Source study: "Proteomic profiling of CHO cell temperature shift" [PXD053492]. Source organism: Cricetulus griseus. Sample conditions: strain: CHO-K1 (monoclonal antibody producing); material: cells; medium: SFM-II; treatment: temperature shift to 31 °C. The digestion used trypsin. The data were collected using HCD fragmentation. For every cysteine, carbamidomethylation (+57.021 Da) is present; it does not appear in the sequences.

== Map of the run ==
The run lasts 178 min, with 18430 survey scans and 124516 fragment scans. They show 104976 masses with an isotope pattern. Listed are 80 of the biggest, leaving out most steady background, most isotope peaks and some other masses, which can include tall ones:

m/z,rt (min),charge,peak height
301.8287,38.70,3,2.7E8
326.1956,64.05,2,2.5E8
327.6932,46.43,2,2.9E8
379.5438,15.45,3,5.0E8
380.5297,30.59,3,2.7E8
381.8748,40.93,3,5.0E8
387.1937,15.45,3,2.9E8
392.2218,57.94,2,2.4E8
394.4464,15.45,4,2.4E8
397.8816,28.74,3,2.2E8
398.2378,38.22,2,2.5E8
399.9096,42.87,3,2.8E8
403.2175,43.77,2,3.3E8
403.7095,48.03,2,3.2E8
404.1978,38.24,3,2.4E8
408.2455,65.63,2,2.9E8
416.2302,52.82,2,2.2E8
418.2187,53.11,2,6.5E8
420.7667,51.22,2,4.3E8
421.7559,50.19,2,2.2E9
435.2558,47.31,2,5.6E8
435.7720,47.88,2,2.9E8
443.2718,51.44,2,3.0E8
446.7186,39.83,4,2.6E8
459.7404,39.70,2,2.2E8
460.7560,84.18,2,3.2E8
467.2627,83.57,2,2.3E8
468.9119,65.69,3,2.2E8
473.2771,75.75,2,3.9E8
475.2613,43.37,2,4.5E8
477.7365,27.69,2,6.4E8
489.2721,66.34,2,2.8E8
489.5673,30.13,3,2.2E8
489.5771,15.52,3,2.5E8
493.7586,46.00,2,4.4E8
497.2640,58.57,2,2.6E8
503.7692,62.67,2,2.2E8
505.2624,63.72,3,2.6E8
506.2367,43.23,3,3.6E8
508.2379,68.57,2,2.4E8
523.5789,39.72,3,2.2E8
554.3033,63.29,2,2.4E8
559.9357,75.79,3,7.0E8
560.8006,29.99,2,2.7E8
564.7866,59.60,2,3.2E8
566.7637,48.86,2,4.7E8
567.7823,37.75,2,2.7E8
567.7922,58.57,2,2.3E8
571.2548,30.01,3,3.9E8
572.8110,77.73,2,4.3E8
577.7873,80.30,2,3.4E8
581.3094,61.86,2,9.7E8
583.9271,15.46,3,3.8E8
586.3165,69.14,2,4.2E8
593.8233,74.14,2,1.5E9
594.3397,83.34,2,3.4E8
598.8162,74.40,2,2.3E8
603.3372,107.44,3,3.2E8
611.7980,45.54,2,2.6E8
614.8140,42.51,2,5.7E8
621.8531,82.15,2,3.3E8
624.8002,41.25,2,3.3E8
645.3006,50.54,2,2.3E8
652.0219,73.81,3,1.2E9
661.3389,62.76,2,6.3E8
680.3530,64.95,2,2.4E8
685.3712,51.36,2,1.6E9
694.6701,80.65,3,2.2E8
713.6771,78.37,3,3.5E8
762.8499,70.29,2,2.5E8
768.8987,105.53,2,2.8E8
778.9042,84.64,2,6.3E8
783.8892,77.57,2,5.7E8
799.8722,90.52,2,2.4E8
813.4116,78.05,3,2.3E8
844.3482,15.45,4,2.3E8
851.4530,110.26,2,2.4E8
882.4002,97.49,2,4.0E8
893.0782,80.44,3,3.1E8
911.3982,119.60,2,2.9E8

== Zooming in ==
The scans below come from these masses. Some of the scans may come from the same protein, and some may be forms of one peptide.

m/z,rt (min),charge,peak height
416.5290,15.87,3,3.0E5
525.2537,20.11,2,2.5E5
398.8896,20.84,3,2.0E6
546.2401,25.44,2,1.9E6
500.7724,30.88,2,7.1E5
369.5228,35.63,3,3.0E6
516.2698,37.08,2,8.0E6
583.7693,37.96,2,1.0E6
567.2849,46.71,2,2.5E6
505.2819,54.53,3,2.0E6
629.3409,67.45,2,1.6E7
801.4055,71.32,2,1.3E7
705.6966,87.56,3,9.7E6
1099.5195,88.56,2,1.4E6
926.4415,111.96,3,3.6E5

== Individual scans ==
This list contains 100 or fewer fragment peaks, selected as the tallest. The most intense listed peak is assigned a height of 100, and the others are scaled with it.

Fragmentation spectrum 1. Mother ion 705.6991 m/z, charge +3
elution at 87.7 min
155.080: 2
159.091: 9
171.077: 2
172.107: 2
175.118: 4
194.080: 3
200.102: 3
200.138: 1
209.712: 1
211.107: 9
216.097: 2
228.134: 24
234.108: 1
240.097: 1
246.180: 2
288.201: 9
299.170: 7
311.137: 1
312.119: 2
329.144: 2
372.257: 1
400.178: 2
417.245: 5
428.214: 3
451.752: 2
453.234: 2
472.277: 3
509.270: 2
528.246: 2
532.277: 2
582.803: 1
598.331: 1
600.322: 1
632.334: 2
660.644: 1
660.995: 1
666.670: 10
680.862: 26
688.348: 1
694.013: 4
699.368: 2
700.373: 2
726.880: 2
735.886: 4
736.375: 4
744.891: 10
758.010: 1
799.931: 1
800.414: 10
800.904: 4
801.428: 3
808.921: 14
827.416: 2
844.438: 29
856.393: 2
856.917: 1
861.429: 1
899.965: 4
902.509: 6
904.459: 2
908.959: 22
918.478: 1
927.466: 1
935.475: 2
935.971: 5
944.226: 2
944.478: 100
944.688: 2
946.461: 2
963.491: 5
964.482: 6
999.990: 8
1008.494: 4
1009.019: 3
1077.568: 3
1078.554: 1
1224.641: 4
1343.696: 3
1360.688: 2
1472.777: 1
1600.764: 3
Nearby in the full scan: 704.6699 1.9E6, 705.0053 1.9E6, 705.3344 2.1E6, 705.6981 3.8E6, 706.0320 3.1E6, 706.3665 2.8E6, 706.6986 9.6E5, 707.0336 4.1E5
Likeliest peptide: VQAEAQQPVFDTLRDELR, probability 99%
From: Plectin (LOC113834516, A0A8C2MMF7)
Peak annotations: 172.107 [internal QA-CO], 175.118 [y1], 200.102 [internal QA], 200.138 [a2], 211.107 [b2-NH3], 228.134 [b2], 288.201 [y2], 299.170 [b3], 311.137 [internal QAE-H2O], 329.144 [internal QAE], 400.178 [internal QAEA], 417.245 [y3], 428.214 [b4], 451.752 [y7++], 509.270 [y8++], 582.803 [y9++], 632.334 [y10++], 680.862 [y11++], 735.886 [y12-H2O++], 736.375 [y12-NH3++], 744.891 [y12++], 800.414 [y13-NH3++], 808.921 [y13++], 844.438 [y14++], 902.509 [y7], 908.959 [y15++], 935.475 [y16-H2O++], 935.971 [y16-NH3++], 944.478 [y16++], 999.990 [y17-NH3++], 1343.696 [y11-NH3]

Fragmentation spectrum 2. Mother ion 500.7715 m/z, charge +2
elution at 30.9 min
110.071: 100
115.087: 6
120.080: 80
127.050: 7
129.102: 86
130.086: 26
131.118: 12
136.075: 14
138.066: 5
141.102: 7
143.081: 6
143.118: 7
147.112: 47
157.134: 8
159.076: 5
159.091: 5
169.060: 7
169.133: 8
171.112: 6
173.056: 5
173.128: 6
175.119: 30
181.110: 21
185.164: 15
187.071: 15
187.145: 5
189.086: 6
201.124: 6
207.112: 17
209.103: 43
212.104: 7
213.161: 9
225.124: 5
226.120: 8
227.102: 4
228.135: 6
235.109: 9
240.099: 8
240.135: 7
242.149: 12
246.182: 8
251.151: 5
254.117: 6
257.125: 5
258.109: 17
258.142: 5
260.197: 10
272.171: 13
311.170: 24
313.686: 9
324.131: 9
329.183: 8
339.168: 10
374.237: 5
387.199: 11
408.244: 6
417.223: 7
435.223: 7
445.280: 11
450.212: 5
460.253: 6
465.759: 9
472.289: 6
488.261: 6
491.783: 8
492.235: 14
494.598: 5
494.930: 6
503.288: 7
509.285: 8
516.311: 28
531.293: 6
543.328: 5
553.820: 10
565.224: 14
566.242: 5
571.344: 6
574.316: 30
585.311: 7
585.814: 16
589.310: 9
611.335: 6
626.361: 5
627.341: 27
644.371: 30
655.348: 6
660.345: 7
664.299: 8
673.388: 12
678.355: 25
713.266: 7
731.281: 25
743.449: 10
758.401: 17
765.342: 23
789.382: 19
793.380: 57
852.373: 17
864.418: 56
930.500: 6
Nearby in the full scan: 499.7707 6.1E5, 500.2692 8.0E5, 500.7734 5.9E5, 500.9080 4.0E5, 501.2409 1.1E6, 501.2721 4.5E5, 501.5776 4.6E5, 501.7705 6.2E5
Likeliest peptide: EGAVQAGQLK, probability 99%
From: Plectin (LOC113834516, A0A8C2MMF7)
Peak annotations: 129.102 [y1-H2O], 130.086 [y1-NH3], 147.112 [y1], 159.076 [a2], 169.060 [b2-H2O], 187.071 [b2], 240.099 [b3-H2O], 258.109 [b3], 260.197 [y2], 339.168 [b4-H2O], 445.280 [y4], 516.311 [y5], 627.341 [y6-NH3], 644.371 [y6], 743.449 [y7]

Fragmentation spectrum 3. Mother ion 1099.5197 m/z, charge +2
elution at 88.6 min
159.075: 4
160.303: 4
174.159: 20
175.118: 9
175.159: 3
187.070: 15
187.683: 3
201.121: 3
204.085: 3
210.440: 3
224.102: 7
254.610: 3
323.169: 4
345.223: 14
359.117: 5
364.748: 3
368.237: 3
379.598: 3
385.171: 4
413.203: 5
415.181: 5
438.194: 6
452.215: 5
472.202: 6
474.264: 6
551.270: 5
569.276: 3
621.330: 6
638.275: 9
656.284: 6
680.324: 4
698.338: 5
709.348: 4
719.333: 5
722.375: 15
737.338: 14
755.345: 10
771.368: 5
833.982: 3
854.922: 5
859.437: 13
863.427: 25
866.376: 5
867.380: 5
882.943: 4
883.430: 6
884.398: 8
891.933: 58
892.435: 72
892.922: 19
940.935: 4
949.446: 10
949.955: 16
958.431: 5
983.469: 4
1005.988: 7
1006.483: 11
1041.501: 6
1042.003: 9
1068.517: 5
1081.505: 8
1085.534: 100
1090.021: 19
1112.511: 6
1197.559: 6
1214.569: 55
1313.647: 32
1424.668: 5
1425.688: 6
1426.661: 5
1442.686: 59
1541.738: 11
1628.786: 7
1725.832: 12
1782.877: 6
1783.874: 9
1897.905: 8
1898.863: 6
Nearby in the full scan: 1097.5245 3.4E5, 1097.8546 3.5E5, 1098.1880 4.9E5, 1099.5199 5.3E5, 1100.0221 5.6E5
Likeliest peptide: DALDGPSVEVEPEHTFEGLR via the M+1 peak, probability 99%
From: Plectin (LOC113834516, A0A8C2MMF7)
Peak annotations: 159.075 [a2], 175.118 [y1], 187.070 [b2], 345.223 [y3], 413.203 [internal PSVE], 415.181 [b4], 472.202 [b5], 474.264 [y4], 621.330 [y5], 638.275 [b7-H2O], 656.284 [b7], 722.375 [y6], 737.338 [b8-H2O], 755.345 [b8], 771.368 [y13++], 854.922 [y15-NH3++], 859.437 [y7], 863.427 [y15++], 866.376 [b9-H2O], 867.380 [b9-H2O 13C], 882.943 [y16-H2O++], 883.430 [y16-NH3++], 884.398 [b9], 891.933 [y16++], 892.435 [y16++ 13C], 940.935 [y17-NH3++], 949.446 [y17++], 949.955 [y17++ 13C], 983.469 [b10], 1005.988 [y18++], 1006.483 [y18++ 13C], 1041.501 [y19++], 1042.003 [y19++ 13C], 1068.517 [y9-NH3], 1085.534 [y9], 1090.021 [parent-H2O++], 1112.511 [b11], 1197.559 [y10-NH3], 1214.569 [y10], 1313.647 [y11], 1424.668 [y12-H2O], 1442.686 [y12], 1541.738 [y13], 1628.786 [y14], 1725.832 [y15], 1782.877 [y16], 1783.874 [y16 13C], 1897.905 [y17]

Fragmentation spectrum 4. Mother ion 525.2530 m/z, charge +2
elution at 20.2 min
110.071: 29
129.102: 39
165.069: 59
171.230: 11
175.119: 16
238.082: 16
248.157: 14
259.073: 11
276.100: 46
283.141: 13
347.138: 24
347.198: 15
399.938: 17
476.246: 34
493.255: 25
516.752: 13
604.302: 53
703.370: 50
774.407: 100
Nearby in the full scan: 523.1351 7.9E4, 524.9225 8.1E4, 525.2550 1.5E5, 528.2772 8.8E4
Likeliest peptide: M(ox)QAVQEATR, probability 99%
From: Plectin (LOC113834516, A0A8C2MMF7)
Peak annotations: 175.119 [y1], 259.073 [b2-NH3], 276.100 [b2], 283.141 [b3-CH4SO], 347.138 [b3], 347.198 [y3], 476.246 [y4], 493.255 [parent-CH4SO++], 604.302 [y5], 703.370 [y6], 774.407 [y7]

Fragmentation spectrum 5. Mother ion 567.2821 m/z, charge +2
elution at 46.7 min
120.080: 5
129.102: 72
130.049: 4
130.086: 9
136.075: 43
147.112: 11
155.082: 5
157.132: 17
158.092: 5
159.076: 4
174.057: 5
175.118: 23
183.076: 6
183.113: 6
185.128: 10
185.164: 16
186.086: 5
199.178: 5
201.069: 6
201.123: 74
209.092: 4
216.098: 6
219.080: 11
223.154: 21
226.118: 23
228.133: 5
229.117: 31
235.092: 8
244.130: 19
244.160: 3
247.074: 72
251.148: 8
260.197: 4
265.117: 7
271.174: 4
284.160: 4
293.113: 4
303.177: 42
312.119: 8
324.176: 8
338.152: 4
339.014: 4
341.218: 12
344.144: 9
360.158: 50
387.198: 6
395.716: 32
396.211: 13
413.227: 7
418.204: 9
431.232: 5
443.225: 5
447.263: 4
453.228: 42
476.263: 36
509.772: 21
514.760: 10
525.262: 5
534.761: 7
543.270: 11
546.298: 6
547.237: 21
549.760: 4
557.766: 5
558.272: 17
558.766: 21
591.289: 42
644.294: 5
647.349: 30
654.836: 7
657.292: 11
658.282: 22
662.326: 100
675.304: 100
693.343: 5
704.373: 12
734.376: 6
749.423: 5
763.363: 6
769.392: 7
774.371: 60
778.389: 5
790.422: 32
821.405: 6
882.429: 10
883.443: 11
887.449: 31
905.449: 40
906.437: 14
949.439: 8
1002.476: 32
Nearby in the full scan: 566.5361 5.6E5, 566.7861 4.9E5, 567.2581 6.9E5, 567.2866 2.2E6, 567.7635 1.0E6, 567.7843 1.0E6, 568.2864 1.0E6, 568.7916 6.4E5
Likeliest peptide: DLDKADGMIR, probability 99%
From: Plectin (LOC113834516, A0A8C2MMF7)
Peak annotations: 158.092 [y1-NH3], 175.118 [y1], 201.123 [a2], 229.117 [b2], 271.174 [y2-NH3], 344.144 [b3], 387.198 [y7-NH3++], 395.716 [y7++], 453.228 [y8++], 476.263 [y4], 509.772 [y9++], 525.262 [b5-H2O], 543.270 [b5], 558.272 [parent-H2O++], 558.766 [parent-NH3++], 591.289 [y5], 662.326 [y6], 790.422 [y7], 905.449 [y8]

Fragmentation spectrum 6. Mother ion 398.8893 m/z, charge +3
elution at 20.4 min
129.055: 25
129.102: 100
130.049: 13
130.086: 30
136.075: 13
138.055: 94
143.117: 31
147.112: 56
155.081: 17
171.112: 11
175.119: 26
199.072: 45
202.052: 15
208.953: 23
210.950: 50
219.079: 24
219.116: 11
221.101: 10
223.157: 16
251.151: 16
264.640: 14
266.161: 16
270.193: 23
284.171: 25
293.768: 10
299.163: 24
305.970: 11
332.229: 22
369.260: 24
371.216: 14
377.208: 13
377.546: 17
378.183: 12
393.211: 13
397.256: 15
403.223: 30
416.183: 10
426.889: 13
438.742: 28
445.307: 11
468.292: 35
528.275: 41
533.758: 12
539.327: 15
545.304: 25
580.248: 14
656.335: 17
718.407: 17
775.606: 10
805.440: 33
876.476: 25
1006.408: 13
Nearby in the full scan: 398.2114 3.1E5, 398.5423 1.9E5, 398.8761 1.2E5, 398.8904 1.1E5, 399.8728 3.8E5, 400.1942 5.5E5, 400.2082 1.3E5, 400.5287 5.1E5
Likeliest peptide: RLEEQAALHK, probability 99%
From: Plectin (LOC113834516, A0A8C2MMF7)
Peak annotations: 129.102 [y1-H2O], 130.086 [y1-NH3], 147.112 [y1], 264.640 [b4++], 266.161 [y2-H2O], 270.193 [b2], 284.171 [y2], 393.211 [parent-NH3+++], 397.256 [y3], 468.292 [y4], 528.275 [b4], 539.327 [y5], 656.335 [b5]

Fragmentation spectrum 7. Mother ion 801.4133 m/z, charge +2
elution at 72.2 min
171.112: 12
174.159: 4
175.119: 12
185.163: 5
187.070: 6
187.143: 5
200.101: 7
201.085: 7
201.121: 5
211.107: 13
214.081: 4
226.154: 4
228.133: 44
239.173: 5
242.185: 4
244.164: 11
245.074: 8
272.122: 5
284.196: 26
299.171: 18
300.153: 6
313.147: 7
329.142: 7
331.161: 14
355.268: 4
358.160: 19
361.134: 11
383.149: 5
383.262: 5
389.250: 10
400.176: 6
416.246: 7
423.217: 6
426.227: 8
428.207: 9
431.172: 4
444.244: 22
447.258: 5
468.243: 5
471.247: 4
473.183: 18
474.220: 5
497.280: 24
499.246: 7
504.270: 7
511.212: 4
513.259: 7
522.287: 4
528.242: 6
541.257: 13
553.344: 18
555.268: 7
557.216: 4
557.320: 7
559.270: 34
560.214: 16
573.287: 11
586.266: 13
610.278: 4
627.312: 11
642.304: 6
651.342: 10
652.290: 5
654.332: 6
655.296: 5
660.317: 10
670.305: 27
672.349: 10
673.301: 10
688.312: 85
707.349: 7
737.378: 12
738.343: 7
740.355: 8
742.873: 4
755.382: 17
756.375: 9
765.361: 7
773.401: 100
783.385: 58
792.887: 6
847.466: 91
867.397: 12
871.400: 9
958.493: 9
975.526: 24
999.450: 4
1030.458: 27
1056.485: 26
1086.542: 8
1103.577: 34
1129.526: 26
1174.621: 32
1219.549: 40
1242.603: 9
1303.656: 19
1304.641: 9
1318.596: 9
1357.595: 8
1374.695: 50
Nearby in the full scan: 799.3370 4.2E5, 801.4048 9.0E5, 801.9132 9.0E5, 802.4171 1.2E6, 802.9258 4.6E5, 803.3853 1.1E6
Relative to scan 1, the neutral mass is about 513.26 Da lighter. The peaks in common include that scan's b2, b3, b4 and y1. Shifted by that mass: that scan's y7 to 389.250 (y3 here).
Likeliest peptide: VQAEAQQPVFDTLR, probability 99%
From: Plectin (LOC113834516, A0A8C2MMF7)
Peak annotations: 175.119 [y1], 211.107 [b2-NH3], 228.133 [b2], 272.122 [internal AEA], 299.171 [b3], 329.142 [internal QAE], 389.250 [y3], 428.207 [b4], 499.246 [b5], 504.270 [y4], 610.278 [b6-NH3], 627.312 [b6], 651.342 [y5], 738.343 [b7-NH3], 742.873 [y13-H2O++], 755.382 [b7], 847.466 [y7], 958.493 [y8-NH3], 975.526 [y8], 1086.542 [y9-NH3], 1103.577 [y9], 1174.621 [y10], 1303.656 [y11], 1374.695 [y12]
Probable co-eluting peptide: SSGEIVYCGQVFEK/2 at m/z 801.87, with 361.134 [b4], 474.220 [b5], 522.287 [y4], 573.287 [b6], 867.397 [y7], 1030.458 [y8], 1129.526 [y9]

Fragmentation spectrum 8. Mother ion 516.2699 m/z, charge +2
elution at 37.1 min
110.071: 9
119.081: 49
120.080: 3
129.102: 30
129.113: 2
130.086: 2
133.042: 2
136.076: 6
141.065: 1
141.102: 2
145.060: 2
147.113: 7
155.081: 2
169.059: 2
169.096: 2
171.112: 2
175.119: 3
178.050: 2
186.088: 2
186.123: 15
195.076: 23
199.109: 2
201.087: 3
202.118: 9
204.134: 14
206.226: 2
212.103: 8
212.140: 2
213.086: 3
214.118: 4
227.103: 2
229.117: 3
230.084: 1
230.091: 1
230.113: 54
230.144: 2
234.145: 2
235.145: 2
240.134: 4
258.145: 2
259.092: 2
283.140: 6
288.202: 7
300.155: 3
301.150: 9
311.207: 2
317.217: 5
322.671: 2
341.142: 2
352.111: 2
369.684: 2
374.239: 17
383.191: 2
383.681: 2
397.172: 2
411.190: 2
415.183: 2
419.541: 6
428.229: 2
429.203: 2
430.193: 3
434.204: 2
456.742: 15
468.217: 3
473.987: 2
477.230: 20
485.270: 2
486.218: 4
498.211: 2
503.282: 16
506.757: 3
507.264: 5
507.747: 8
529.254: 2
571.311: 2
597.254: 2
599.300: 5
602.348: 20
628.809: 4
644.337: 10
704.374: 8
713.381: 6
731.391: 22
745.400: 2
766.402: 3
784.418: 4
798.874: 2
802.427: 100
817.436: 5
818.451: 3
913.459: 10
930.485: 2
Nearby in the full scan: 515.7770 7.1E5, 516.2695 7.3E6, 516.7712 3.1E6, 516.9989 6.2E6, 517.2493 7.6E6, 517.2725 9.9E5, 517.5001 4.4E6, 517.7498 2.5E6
Likeliest peptide: TQAEVEGLGK, probability 99%
From: Plectin (LOC113834516, A0A8C2MMF7)
Peak annotations: 129.102 [y1-H2O], 130.086 [y1-NH3], 147.113 [y1], 171.112 [internal GL], 186.123 [y2-H2O], 201.087 [internal AE], 202.118 [a2], 204.134 [y2], 212.103 [b2-H2O], 213.086 [b2-NH3], 229.117 [internal EV], 230.113 [b2], 283.140 [b3-H2O], 300.155 [internal AEV], 301.150 [b3], 317.217 [y3], 374.239 [y4], 415.183 [internal EVEG], 430.193 [b4], 456.742 [y9-H2O++], 485.270 [y5-H2O], 503.282 [y5], 507.264 [parent-H2O++], 602.348 [y6], 713.381 [y7-H2O], 731.391 [y7], 784.418 [y8-H2O], 802.427 [y8], 913.459 [y9-NH3], 930.485 [y9]

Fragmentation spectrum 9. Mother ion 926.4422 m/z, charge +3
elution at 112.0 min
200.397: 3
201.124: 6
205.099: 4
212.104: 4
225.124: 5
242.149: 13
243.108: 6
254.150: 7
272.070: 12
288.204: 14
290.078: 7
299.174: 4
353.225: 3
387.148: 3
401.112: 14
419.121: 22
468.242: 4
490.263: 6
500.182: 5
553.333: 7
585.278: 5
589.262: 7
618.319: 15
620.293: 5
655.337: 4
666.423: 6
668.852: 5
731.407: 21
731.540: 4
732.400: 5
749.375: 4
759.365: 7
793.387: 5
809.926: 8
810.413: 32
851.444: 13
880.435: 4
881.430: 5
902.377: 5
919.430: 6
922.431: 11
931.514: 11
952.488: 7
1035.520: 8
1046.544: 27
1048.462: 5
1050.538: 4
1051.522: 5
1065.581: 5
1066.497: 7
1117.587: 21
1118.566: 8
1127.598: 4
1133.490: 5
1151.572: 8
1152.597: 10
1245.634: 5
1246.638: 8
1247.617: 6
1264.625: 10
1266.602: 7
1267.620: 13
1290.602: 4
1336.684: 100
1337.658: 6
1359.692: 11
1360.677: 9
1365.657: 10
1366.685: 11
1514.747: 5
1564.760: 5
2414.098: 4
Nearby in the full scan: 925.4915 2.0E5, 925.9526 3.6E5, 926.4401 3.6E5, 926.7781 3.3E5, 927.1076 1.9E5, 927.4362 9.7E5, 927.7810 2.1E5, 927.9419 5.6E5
Likeliest peptide: LQM(ox)EAGLCEEQLNQADSLLQSDIR, probability 99%
From: Plectin (LOC113834516, A0A8C2MMF7)
Peak annotations: 225.124 [b2-NH3], 242.149 [b2], 288.204 [y2], 387.148 [internal EEQ], 490.263 [y4], 589.262 [b5], 618.319 [y5], 731.407 [y6], 759.365 [b7], 902.377 [b8-NH3], 931.514 [y8], 1046.544 [y9], 1048.462 [b9], 1066.497 [y18++], 1117.587 [y10], 1245.634 [y11], 1246.638 [y11 13C], 1359.692 [y12]
Probable co-eluting peptide: ECEVPSSLTPADVFFR/2 at m/z 927.44, with 290.078 [b2], 419.121 [b3], 851.444 [y7], 952.488 [y8], 1152.597 [y10], 1336.684 [y12]

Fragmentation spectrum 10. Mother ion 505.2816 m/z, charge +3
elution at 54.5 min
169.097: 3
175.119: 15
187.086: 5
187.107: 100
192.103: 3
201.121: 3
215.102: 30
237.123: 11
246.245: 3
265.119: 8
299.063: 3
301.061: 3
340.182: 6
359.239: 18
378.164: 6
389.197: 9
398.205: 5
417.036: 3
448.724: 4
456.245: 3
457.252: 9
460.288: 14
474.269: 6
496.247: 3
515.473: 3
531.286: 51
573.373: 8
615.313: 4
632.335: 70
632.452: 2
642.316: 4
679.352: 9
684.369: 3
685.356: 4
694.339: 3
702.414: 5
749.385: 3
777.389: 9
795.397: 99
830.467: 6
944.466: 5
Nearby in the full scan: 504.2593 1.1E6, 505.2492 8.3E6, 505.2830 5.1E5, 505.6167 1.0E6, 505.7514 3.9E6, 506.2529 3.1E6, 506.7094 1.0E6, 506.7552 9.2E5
Likeliest peptide: QKAQVEQELTALR, probability 99%
From: Plectin (LOC113834516, A0A8C2MMF7)
Peak annotations: 175.119 [y1], 359.239 [y3], 398.205 [b7-NH3++], 460.288 [y4], 573.373 [y5], 684.369 [b6], 702.414 [y6], 795.397 [b7-NH3], 830.467 [y7]
Probable co-eluting peptide: DVYTGDALR/2 at m/z 505.25, with 215.102 [b2], 378.164 [b3], 474.269 [y4], 531.286 [y5], 632.335 [y6]

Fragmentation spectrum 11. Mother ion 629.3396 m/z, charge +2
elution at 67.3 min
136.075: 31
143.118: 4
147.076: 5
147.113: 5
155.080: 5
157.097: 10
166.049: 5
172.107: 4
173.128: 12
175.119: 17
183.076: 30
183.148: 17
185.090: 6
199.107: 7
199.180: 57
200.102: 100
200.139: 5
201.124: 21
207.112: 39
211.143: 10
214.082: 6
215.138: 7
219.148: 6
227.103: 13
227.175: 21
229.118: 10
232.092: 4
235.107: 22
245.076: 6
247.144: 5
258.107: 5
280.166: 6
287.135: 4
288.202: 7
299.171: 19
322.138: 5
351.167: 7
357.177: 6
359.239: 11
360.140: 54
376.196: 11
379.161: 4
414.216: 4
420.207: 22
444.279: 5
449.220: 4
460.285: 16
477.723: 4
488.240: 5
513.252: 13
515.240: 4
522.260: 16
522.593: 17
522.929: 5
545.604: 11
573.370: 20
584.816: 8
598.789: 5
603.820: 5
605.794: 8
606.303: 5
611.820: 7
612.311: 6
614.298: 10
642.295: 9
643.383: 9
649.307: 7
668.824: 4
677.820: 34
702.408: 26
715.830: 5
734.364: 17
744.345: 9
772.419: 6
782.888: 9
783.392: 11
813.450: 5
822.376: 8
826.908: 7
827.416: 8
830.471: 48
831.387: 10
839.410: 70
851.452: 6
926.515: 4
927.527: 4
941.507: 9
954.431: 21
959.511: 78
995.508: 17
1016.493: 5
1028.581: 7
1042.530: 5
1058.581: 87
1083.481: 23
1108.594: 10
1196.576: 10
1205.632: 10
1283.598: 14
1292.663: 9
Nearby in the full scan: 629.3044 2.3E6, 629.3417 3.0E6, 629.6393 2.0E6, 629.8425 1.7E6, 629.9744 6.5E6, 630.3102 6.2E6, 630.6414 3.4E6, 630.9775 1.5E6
Against scan 10, this peptide measures about 256.16 Da lighter. Shared peaks include that scan's y1, y3, y4, y5, y6 and y7.
Likeliest peptide: AQVEQELTALR, probability 99%
From: Plectin (LOC113834516, A0A8C2MMF7)
Peak annotations: 172.107 [a2], 175.119 [y1], 183.076 [b2-NH3], 200.102 [b2], 288.202 [y2], 299.171 [b3], 357.177 [internal QVE], 359.239 [y3], 460.285 [y4], 573.370 [y5], 584.816 [y10-H2O++], 702.408 [y6], 813.450 [y7-NH3], 830.471 [y7], 941.507 [y8-H2O], 959.511 [y8], 1058.581 [y9]

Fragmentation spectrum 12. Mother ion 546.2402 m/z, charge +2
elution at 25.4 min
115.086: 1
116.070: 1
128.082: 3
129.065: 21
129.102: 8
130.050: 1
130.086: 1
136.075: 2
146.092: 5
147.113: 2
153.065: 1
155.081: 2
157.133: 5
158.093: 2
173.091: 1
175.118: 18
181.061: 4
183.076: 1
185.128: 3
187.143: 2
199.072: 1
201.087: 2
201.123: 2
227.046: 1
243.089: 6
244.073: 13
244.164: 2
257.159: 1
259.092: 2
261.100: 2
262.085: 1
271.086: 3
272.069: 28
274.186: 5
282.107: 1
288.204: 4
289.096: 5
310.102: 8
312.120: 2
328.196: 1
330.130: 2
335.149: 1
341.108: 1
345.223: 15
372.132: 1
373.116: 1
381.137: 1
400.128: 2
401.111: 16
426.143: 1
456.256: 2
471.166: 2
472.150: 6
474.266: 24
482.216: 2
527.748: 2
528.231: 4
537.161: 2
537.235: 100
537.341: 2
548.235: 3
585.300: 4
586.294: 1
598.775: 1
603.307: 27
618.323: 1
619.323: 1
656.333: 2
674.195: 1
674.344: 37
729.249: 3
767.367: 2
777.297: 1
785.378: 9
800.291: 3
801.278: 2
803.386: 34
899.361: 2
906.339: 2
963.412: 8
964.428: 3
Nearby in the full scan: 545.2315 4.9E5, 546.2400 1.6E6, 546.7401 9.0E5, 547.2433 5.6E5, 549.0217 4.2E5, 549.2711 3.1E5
Likeliest peptide: QCEAEEAVR, probability 99%
From: Plectin (LOC113834516, A0A8C2MMF7)
Peak annotations: 158.093 [y1-NH3], 173.091 [internal EA-CO], 175.118 [y1], 183.076 [internal EA-H2O], 201.087 [internal EA], 257.159 [y2-NH3], 259.092 [internal EE], 261.100 [a2], 271.086 [b2-H2O], 272.069 [b2-NH3], 274.186 [y2], 289.096 [b2], 312.120 [internal EAE-H2O], 328.196 [y3-NH3], 330.130 [internal EAE], 345.223 [y3], 400.128 [b3-H2O], 401.111 [b3-NH3], 456.256 [y4-H2O], 471.166 [b4-H2O], 472.150 [b4-NH3], 474.266 [y4], 482.216 [y8++], 537.235 [parent-H2O++], 585.300 [y5-H2O], 603.307 [y5], 656.333 [y6-H2O], 674.344 [y6], 729.249 [b6-H2O], 785.378 [y7-H2O], 800.291 [b7-H2O], 803.386 [y7], 899.361 [b8-H2O], 963.412 [y8]

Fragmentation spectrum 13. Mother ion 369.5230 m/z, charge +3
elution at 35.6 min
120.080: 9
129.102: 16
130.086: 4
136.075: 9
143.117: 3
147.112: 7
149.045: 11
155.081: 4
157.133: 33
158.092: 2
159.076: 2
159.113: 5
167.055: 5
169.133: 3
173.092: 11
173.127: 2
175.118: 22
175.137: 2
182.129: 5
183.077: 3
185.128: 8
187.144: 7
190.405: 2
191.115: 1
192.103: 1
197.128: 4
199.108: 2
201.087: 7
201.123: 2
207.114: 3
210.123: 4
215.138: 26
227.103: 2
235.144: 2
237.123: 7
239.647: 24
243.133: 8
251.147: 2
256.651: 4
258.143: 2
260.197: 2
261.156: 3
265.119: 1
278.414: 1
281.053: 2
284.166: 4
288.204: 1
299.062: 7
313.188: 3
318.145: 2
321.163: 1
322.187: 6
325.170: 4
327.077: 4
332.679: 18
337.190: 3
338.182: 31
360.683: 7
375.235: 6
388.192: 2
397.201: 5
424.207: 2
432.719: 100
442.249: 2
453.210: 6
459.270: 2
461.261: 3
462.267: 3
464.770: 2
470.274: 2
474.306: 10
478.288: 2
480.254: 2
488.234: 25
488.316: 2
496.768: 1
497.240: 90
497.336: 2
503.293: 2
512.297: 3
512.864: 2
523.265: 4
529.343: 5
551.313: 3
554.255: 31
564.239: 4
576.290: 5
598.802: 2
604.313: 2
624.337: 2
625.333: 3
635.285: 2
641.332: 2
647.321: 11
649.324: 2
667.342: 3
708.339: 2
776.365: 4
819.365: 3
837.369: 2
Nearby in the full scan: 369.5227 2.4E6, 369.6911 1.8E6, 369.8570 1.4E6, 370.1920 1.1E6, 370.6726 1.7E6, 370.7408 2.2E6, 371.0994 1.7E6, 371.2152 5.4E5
Likeliest peptide: LEAEADRFR, probability 99%
From: Plectin (LOC113834516, A0A8C2MMF7)
Peak annotations: 120.080 [F immonium], 158.092 [y1-NH3], 173.092 [internal EA-CO], 175.118 [y1], 183.077 [internal EA-H2O], 201.087 [internal EA], 215.138 [a2], 239.647 [y3++], 243.133 [b2], 322.187 [y2], 332.679 [y5++], 388.192 [y6-H2O++], 397.201 [y6++], 424.207 [y7-NH3++], 432.719 [y7++], 461.261 [y3-NH3], 478.288 [y3], 488.234 [y8-H2O++], 497.240 [y8++], 576.290 [y4-NH3], 647.321 [y5-NH3], 776.365 [y6-NH3]

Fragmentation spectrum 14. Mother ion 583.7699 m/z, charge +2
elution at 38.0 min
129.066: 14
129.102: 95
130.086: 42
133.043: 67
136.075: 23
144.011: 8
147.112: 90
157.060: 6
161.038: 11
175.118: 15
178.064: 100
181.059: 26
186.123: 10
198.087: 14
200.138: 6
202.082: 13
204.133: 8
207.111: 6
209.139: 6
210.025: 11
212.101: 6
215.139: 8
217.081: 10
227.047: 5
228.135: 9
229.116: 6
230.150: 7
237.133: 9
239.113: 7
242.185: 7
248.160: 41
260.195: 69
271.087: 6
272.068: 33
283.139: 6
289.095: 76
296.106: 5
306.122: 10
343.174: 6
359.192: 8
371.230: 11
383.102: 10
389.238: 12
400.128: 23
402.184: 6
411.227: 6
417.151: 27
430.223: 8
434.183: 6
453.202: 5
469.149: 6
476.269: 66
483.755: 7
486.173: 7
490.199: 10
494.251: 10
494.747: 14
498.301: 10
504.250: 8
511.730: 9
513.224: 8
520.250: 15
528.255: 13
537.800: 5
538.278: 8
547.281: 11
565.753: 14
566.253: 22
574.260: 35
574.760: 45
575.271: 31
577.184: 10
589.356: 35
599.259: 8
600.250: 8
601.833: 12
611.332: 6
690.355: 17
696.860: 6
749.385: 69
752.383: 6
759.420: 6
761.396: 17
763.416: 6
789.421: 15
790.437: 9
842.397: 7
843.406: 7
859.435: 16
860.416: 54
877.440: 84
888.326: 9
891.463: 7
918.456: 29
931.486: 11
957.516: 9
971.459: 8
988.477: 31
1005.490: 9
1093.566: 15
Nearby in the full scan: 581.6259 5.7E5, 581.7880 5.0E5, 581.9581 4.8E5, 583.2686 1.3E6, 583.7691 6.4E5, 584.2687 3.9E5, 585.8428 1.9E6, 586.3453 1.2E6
Likeliest peptide: CQQCISELK via the M+1 peak, probability 99%
From: Plectin (LOC113834516, A0A8C2MMF7)
Peak annotations: 129.102 [y1-H2O], 130.086 [y1-NH3], 133.043 [a1], 147.112 [y1], 217.081 [internal SE], 242.185 [y2-H2O], 260.195 [y2], 271.087 [b2-H2O], 272.068 [b2-NH3], 289.095 [b2], 371.230 [y3-H2O], 389.238 [y3], 400.128 [b3-NH3], 417.151 [b3], 430.223 [y7-H2O++], 476.269 [y4], 494.251 [y8-H2O++], 574.260 [parent-H2O++], 574.760 [parent-NH3++], 577.184 [b4], 589.356 [y5], 749.385 [y6], 859.435 [y7-H2O], 860.416 [y7-NH3], 877.440 [y7], 888.326 [b7-H2O], 988.477 [y8-NH3], 1005.490 [y8]

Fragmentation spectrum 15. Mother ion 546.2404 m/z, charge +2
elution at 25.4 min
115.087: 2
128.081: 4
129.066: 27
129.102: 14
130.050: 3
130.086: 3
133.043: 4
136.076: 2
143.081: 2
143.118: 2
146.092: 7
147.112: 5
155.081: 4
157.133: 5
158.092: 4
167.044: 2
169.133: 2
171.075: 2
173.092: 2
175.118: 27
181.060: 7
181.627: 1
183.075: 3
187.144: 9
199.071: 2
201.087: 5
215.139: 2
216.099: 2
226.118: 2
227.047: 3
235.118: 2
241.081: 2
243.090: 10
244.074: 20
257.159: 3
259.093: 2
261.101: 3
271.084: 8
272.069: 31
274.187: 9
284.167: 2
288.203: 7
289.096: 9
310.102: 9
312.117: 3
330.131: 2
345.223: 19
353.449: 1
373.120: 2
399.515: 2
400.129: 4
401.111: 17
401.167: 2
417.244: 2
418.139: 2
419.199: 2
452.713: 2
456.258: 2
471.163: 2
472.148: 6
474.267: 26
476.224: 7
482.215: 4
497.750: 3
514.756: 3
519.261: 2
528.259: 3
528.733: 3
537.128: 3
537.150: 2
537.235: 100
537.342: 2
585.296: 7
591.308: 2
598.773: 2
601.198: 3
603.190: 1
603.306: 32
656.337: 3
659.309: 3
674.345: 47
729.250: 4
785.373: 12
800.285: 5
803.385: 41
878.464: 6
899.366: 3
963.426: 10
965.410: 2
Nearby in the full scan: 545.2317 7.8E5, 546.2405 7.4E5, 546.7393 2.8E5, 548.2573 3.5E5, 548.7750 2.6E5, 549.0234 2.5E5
The same precursor as scan 12 and at about the same time. The peaks in common include that scan's y2, y3, y4, y5, y6, y7, y8 and y8++.
Likeliest peptide: QCEAEEAVR, probability 99%
From: Plectin (LOC113834516, A0A8C2MMF7)
Peak annotations: 133.043 [C(cam) immonium], 158.092 [y1-NH3], 173.092 [internal EA-CO], 175.118 [y1], 183.075 [internal EA-H2O], 201.087 [internal EA], 241.081 [internal EE-H2O], 257.159 [y2-NH3], 259.093 [internal EE], 261.101 [a2], 271.084 [b2-H2O], 272.069 [b2-NH3], 274.187 [y2], 289.096 [b2], 312.117 [internal EAE-H2O], 330.131 [internal EAE], 345.223 [y3], 400.129 [b3-H2O], 401.111 [b3-NH3], 401.167 [internal AEEA], 418.139 [b3], 456.258 [y4-H2O], 471.163 [b4-H2O], 472.148 [b4-NH3], 474.267 [y4], 482.215 [y8++], 537.235 [parent-H2O++], 585.296 [y5-H2O], 601.198 [b5-NH3], 603.306 [y5], 656.337 [y6-H2O], 674.345 [y6], 729.250 [b6-H2O], 785.373 [y7-H2O], 800.285 [b7-H2O], 803.385 [y7], 963.426 [y8]

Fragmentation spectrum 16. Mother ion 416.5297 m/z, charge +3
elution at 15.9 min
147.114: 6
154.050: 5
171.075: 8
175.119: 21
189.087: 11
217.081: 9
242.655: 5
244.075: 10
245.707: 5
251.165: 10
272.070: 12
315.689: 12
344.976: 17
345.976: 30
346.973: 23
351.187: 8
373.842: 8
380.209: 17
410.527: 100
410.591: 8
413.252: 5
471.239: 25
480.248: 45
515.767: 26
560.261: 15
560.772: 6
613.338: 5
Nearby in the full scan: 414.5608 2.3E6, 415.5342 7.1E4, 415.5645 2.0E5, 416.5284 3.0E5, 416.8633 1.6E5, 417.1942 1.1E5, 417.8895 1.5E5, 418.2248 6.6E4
Likeliest peptide: QCEAEEAVRR, probability 99%
From: Plectin (LOC113834516, A0A8C2MMF7)
Peak annotations: 175.119 [y1], 242.655 [y4-NH3++], 251.165 [y4++], 272.070 [b2-NH3], 315.689 [y5++], 373.842 [y9+++], 380.209 [y6++], 410.527 [parent-H2O+++], 471.239 [y8-H2O++], 480.248 [y8++], 560.261 [y9++], 613.338 [y5-NH3]

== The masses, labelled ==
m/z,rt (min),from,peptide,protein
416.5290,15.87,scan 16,QCEAEEAVRR,Plectin (A0A8C2MMF7)
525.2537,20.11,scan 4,M(ox)QAVQEATR,Plectin (A0A8C2MMF7)
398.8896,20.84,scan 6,RLEEQAALHK,Plectin (A0A8C2MMF7)
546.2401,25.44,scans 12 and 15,QCEAEEAVR,Plectin (A0A8C2MMF7)
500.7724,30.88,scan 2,EGAVQAGQLK,Plectin (A0A8C2MMF7)
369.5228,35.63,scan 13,LEAEADRFR,Plectin (A0A8C2MMF7)
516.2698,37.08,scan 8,TQAEVEGLGK,Plectin (A0A8C2MMF7)
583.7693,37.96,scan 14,CQQCISELK via the M+1 peak,Plectin (A0A8C2MMF7)
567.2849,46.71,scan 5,DLDKADGMIR,Plectin (A0A8C2MMF7)
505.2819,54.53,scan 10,QKAQVEQELTALR,Plectin (A0A8C2MMF7)
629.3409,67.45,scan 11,AQVEQELTALR,Plectin (A0A8C2MMF7)
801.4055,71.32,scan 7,VQAEAQQPVFDTLR,Plectin (A0A8C2MMF7)
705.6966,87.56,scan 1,VQAEAQQPVFDTLRDELR,Plectin (A0A8C2MMF7)
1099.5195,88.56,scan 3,DALDGPSVEVEPEHTFEGLR via the M+1 peak,Plectin (A0A8C2MMF7)
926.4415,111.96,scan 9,LQM(ox)EAGLCEEQLNQADSLLQSDIR,Plectin (A0A8C2MMF7)

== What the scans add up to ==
- Scans 1, 2, 3, 4, 5, 6, 7, 8, 9, 10, 11, 12, 13, 14, 15 and 16: 15 peptides of Plectin (LOC113834516, A0A8C2MMF7). These scans cover residues 495-504, 549-572, 589-598, 1127-1135, 1174-1183, 1282-1299, 1934-1942, 2024-2033, 2325-2337, 2461-2469, 2704-2713 and 2776-2795 of its 4692 residues.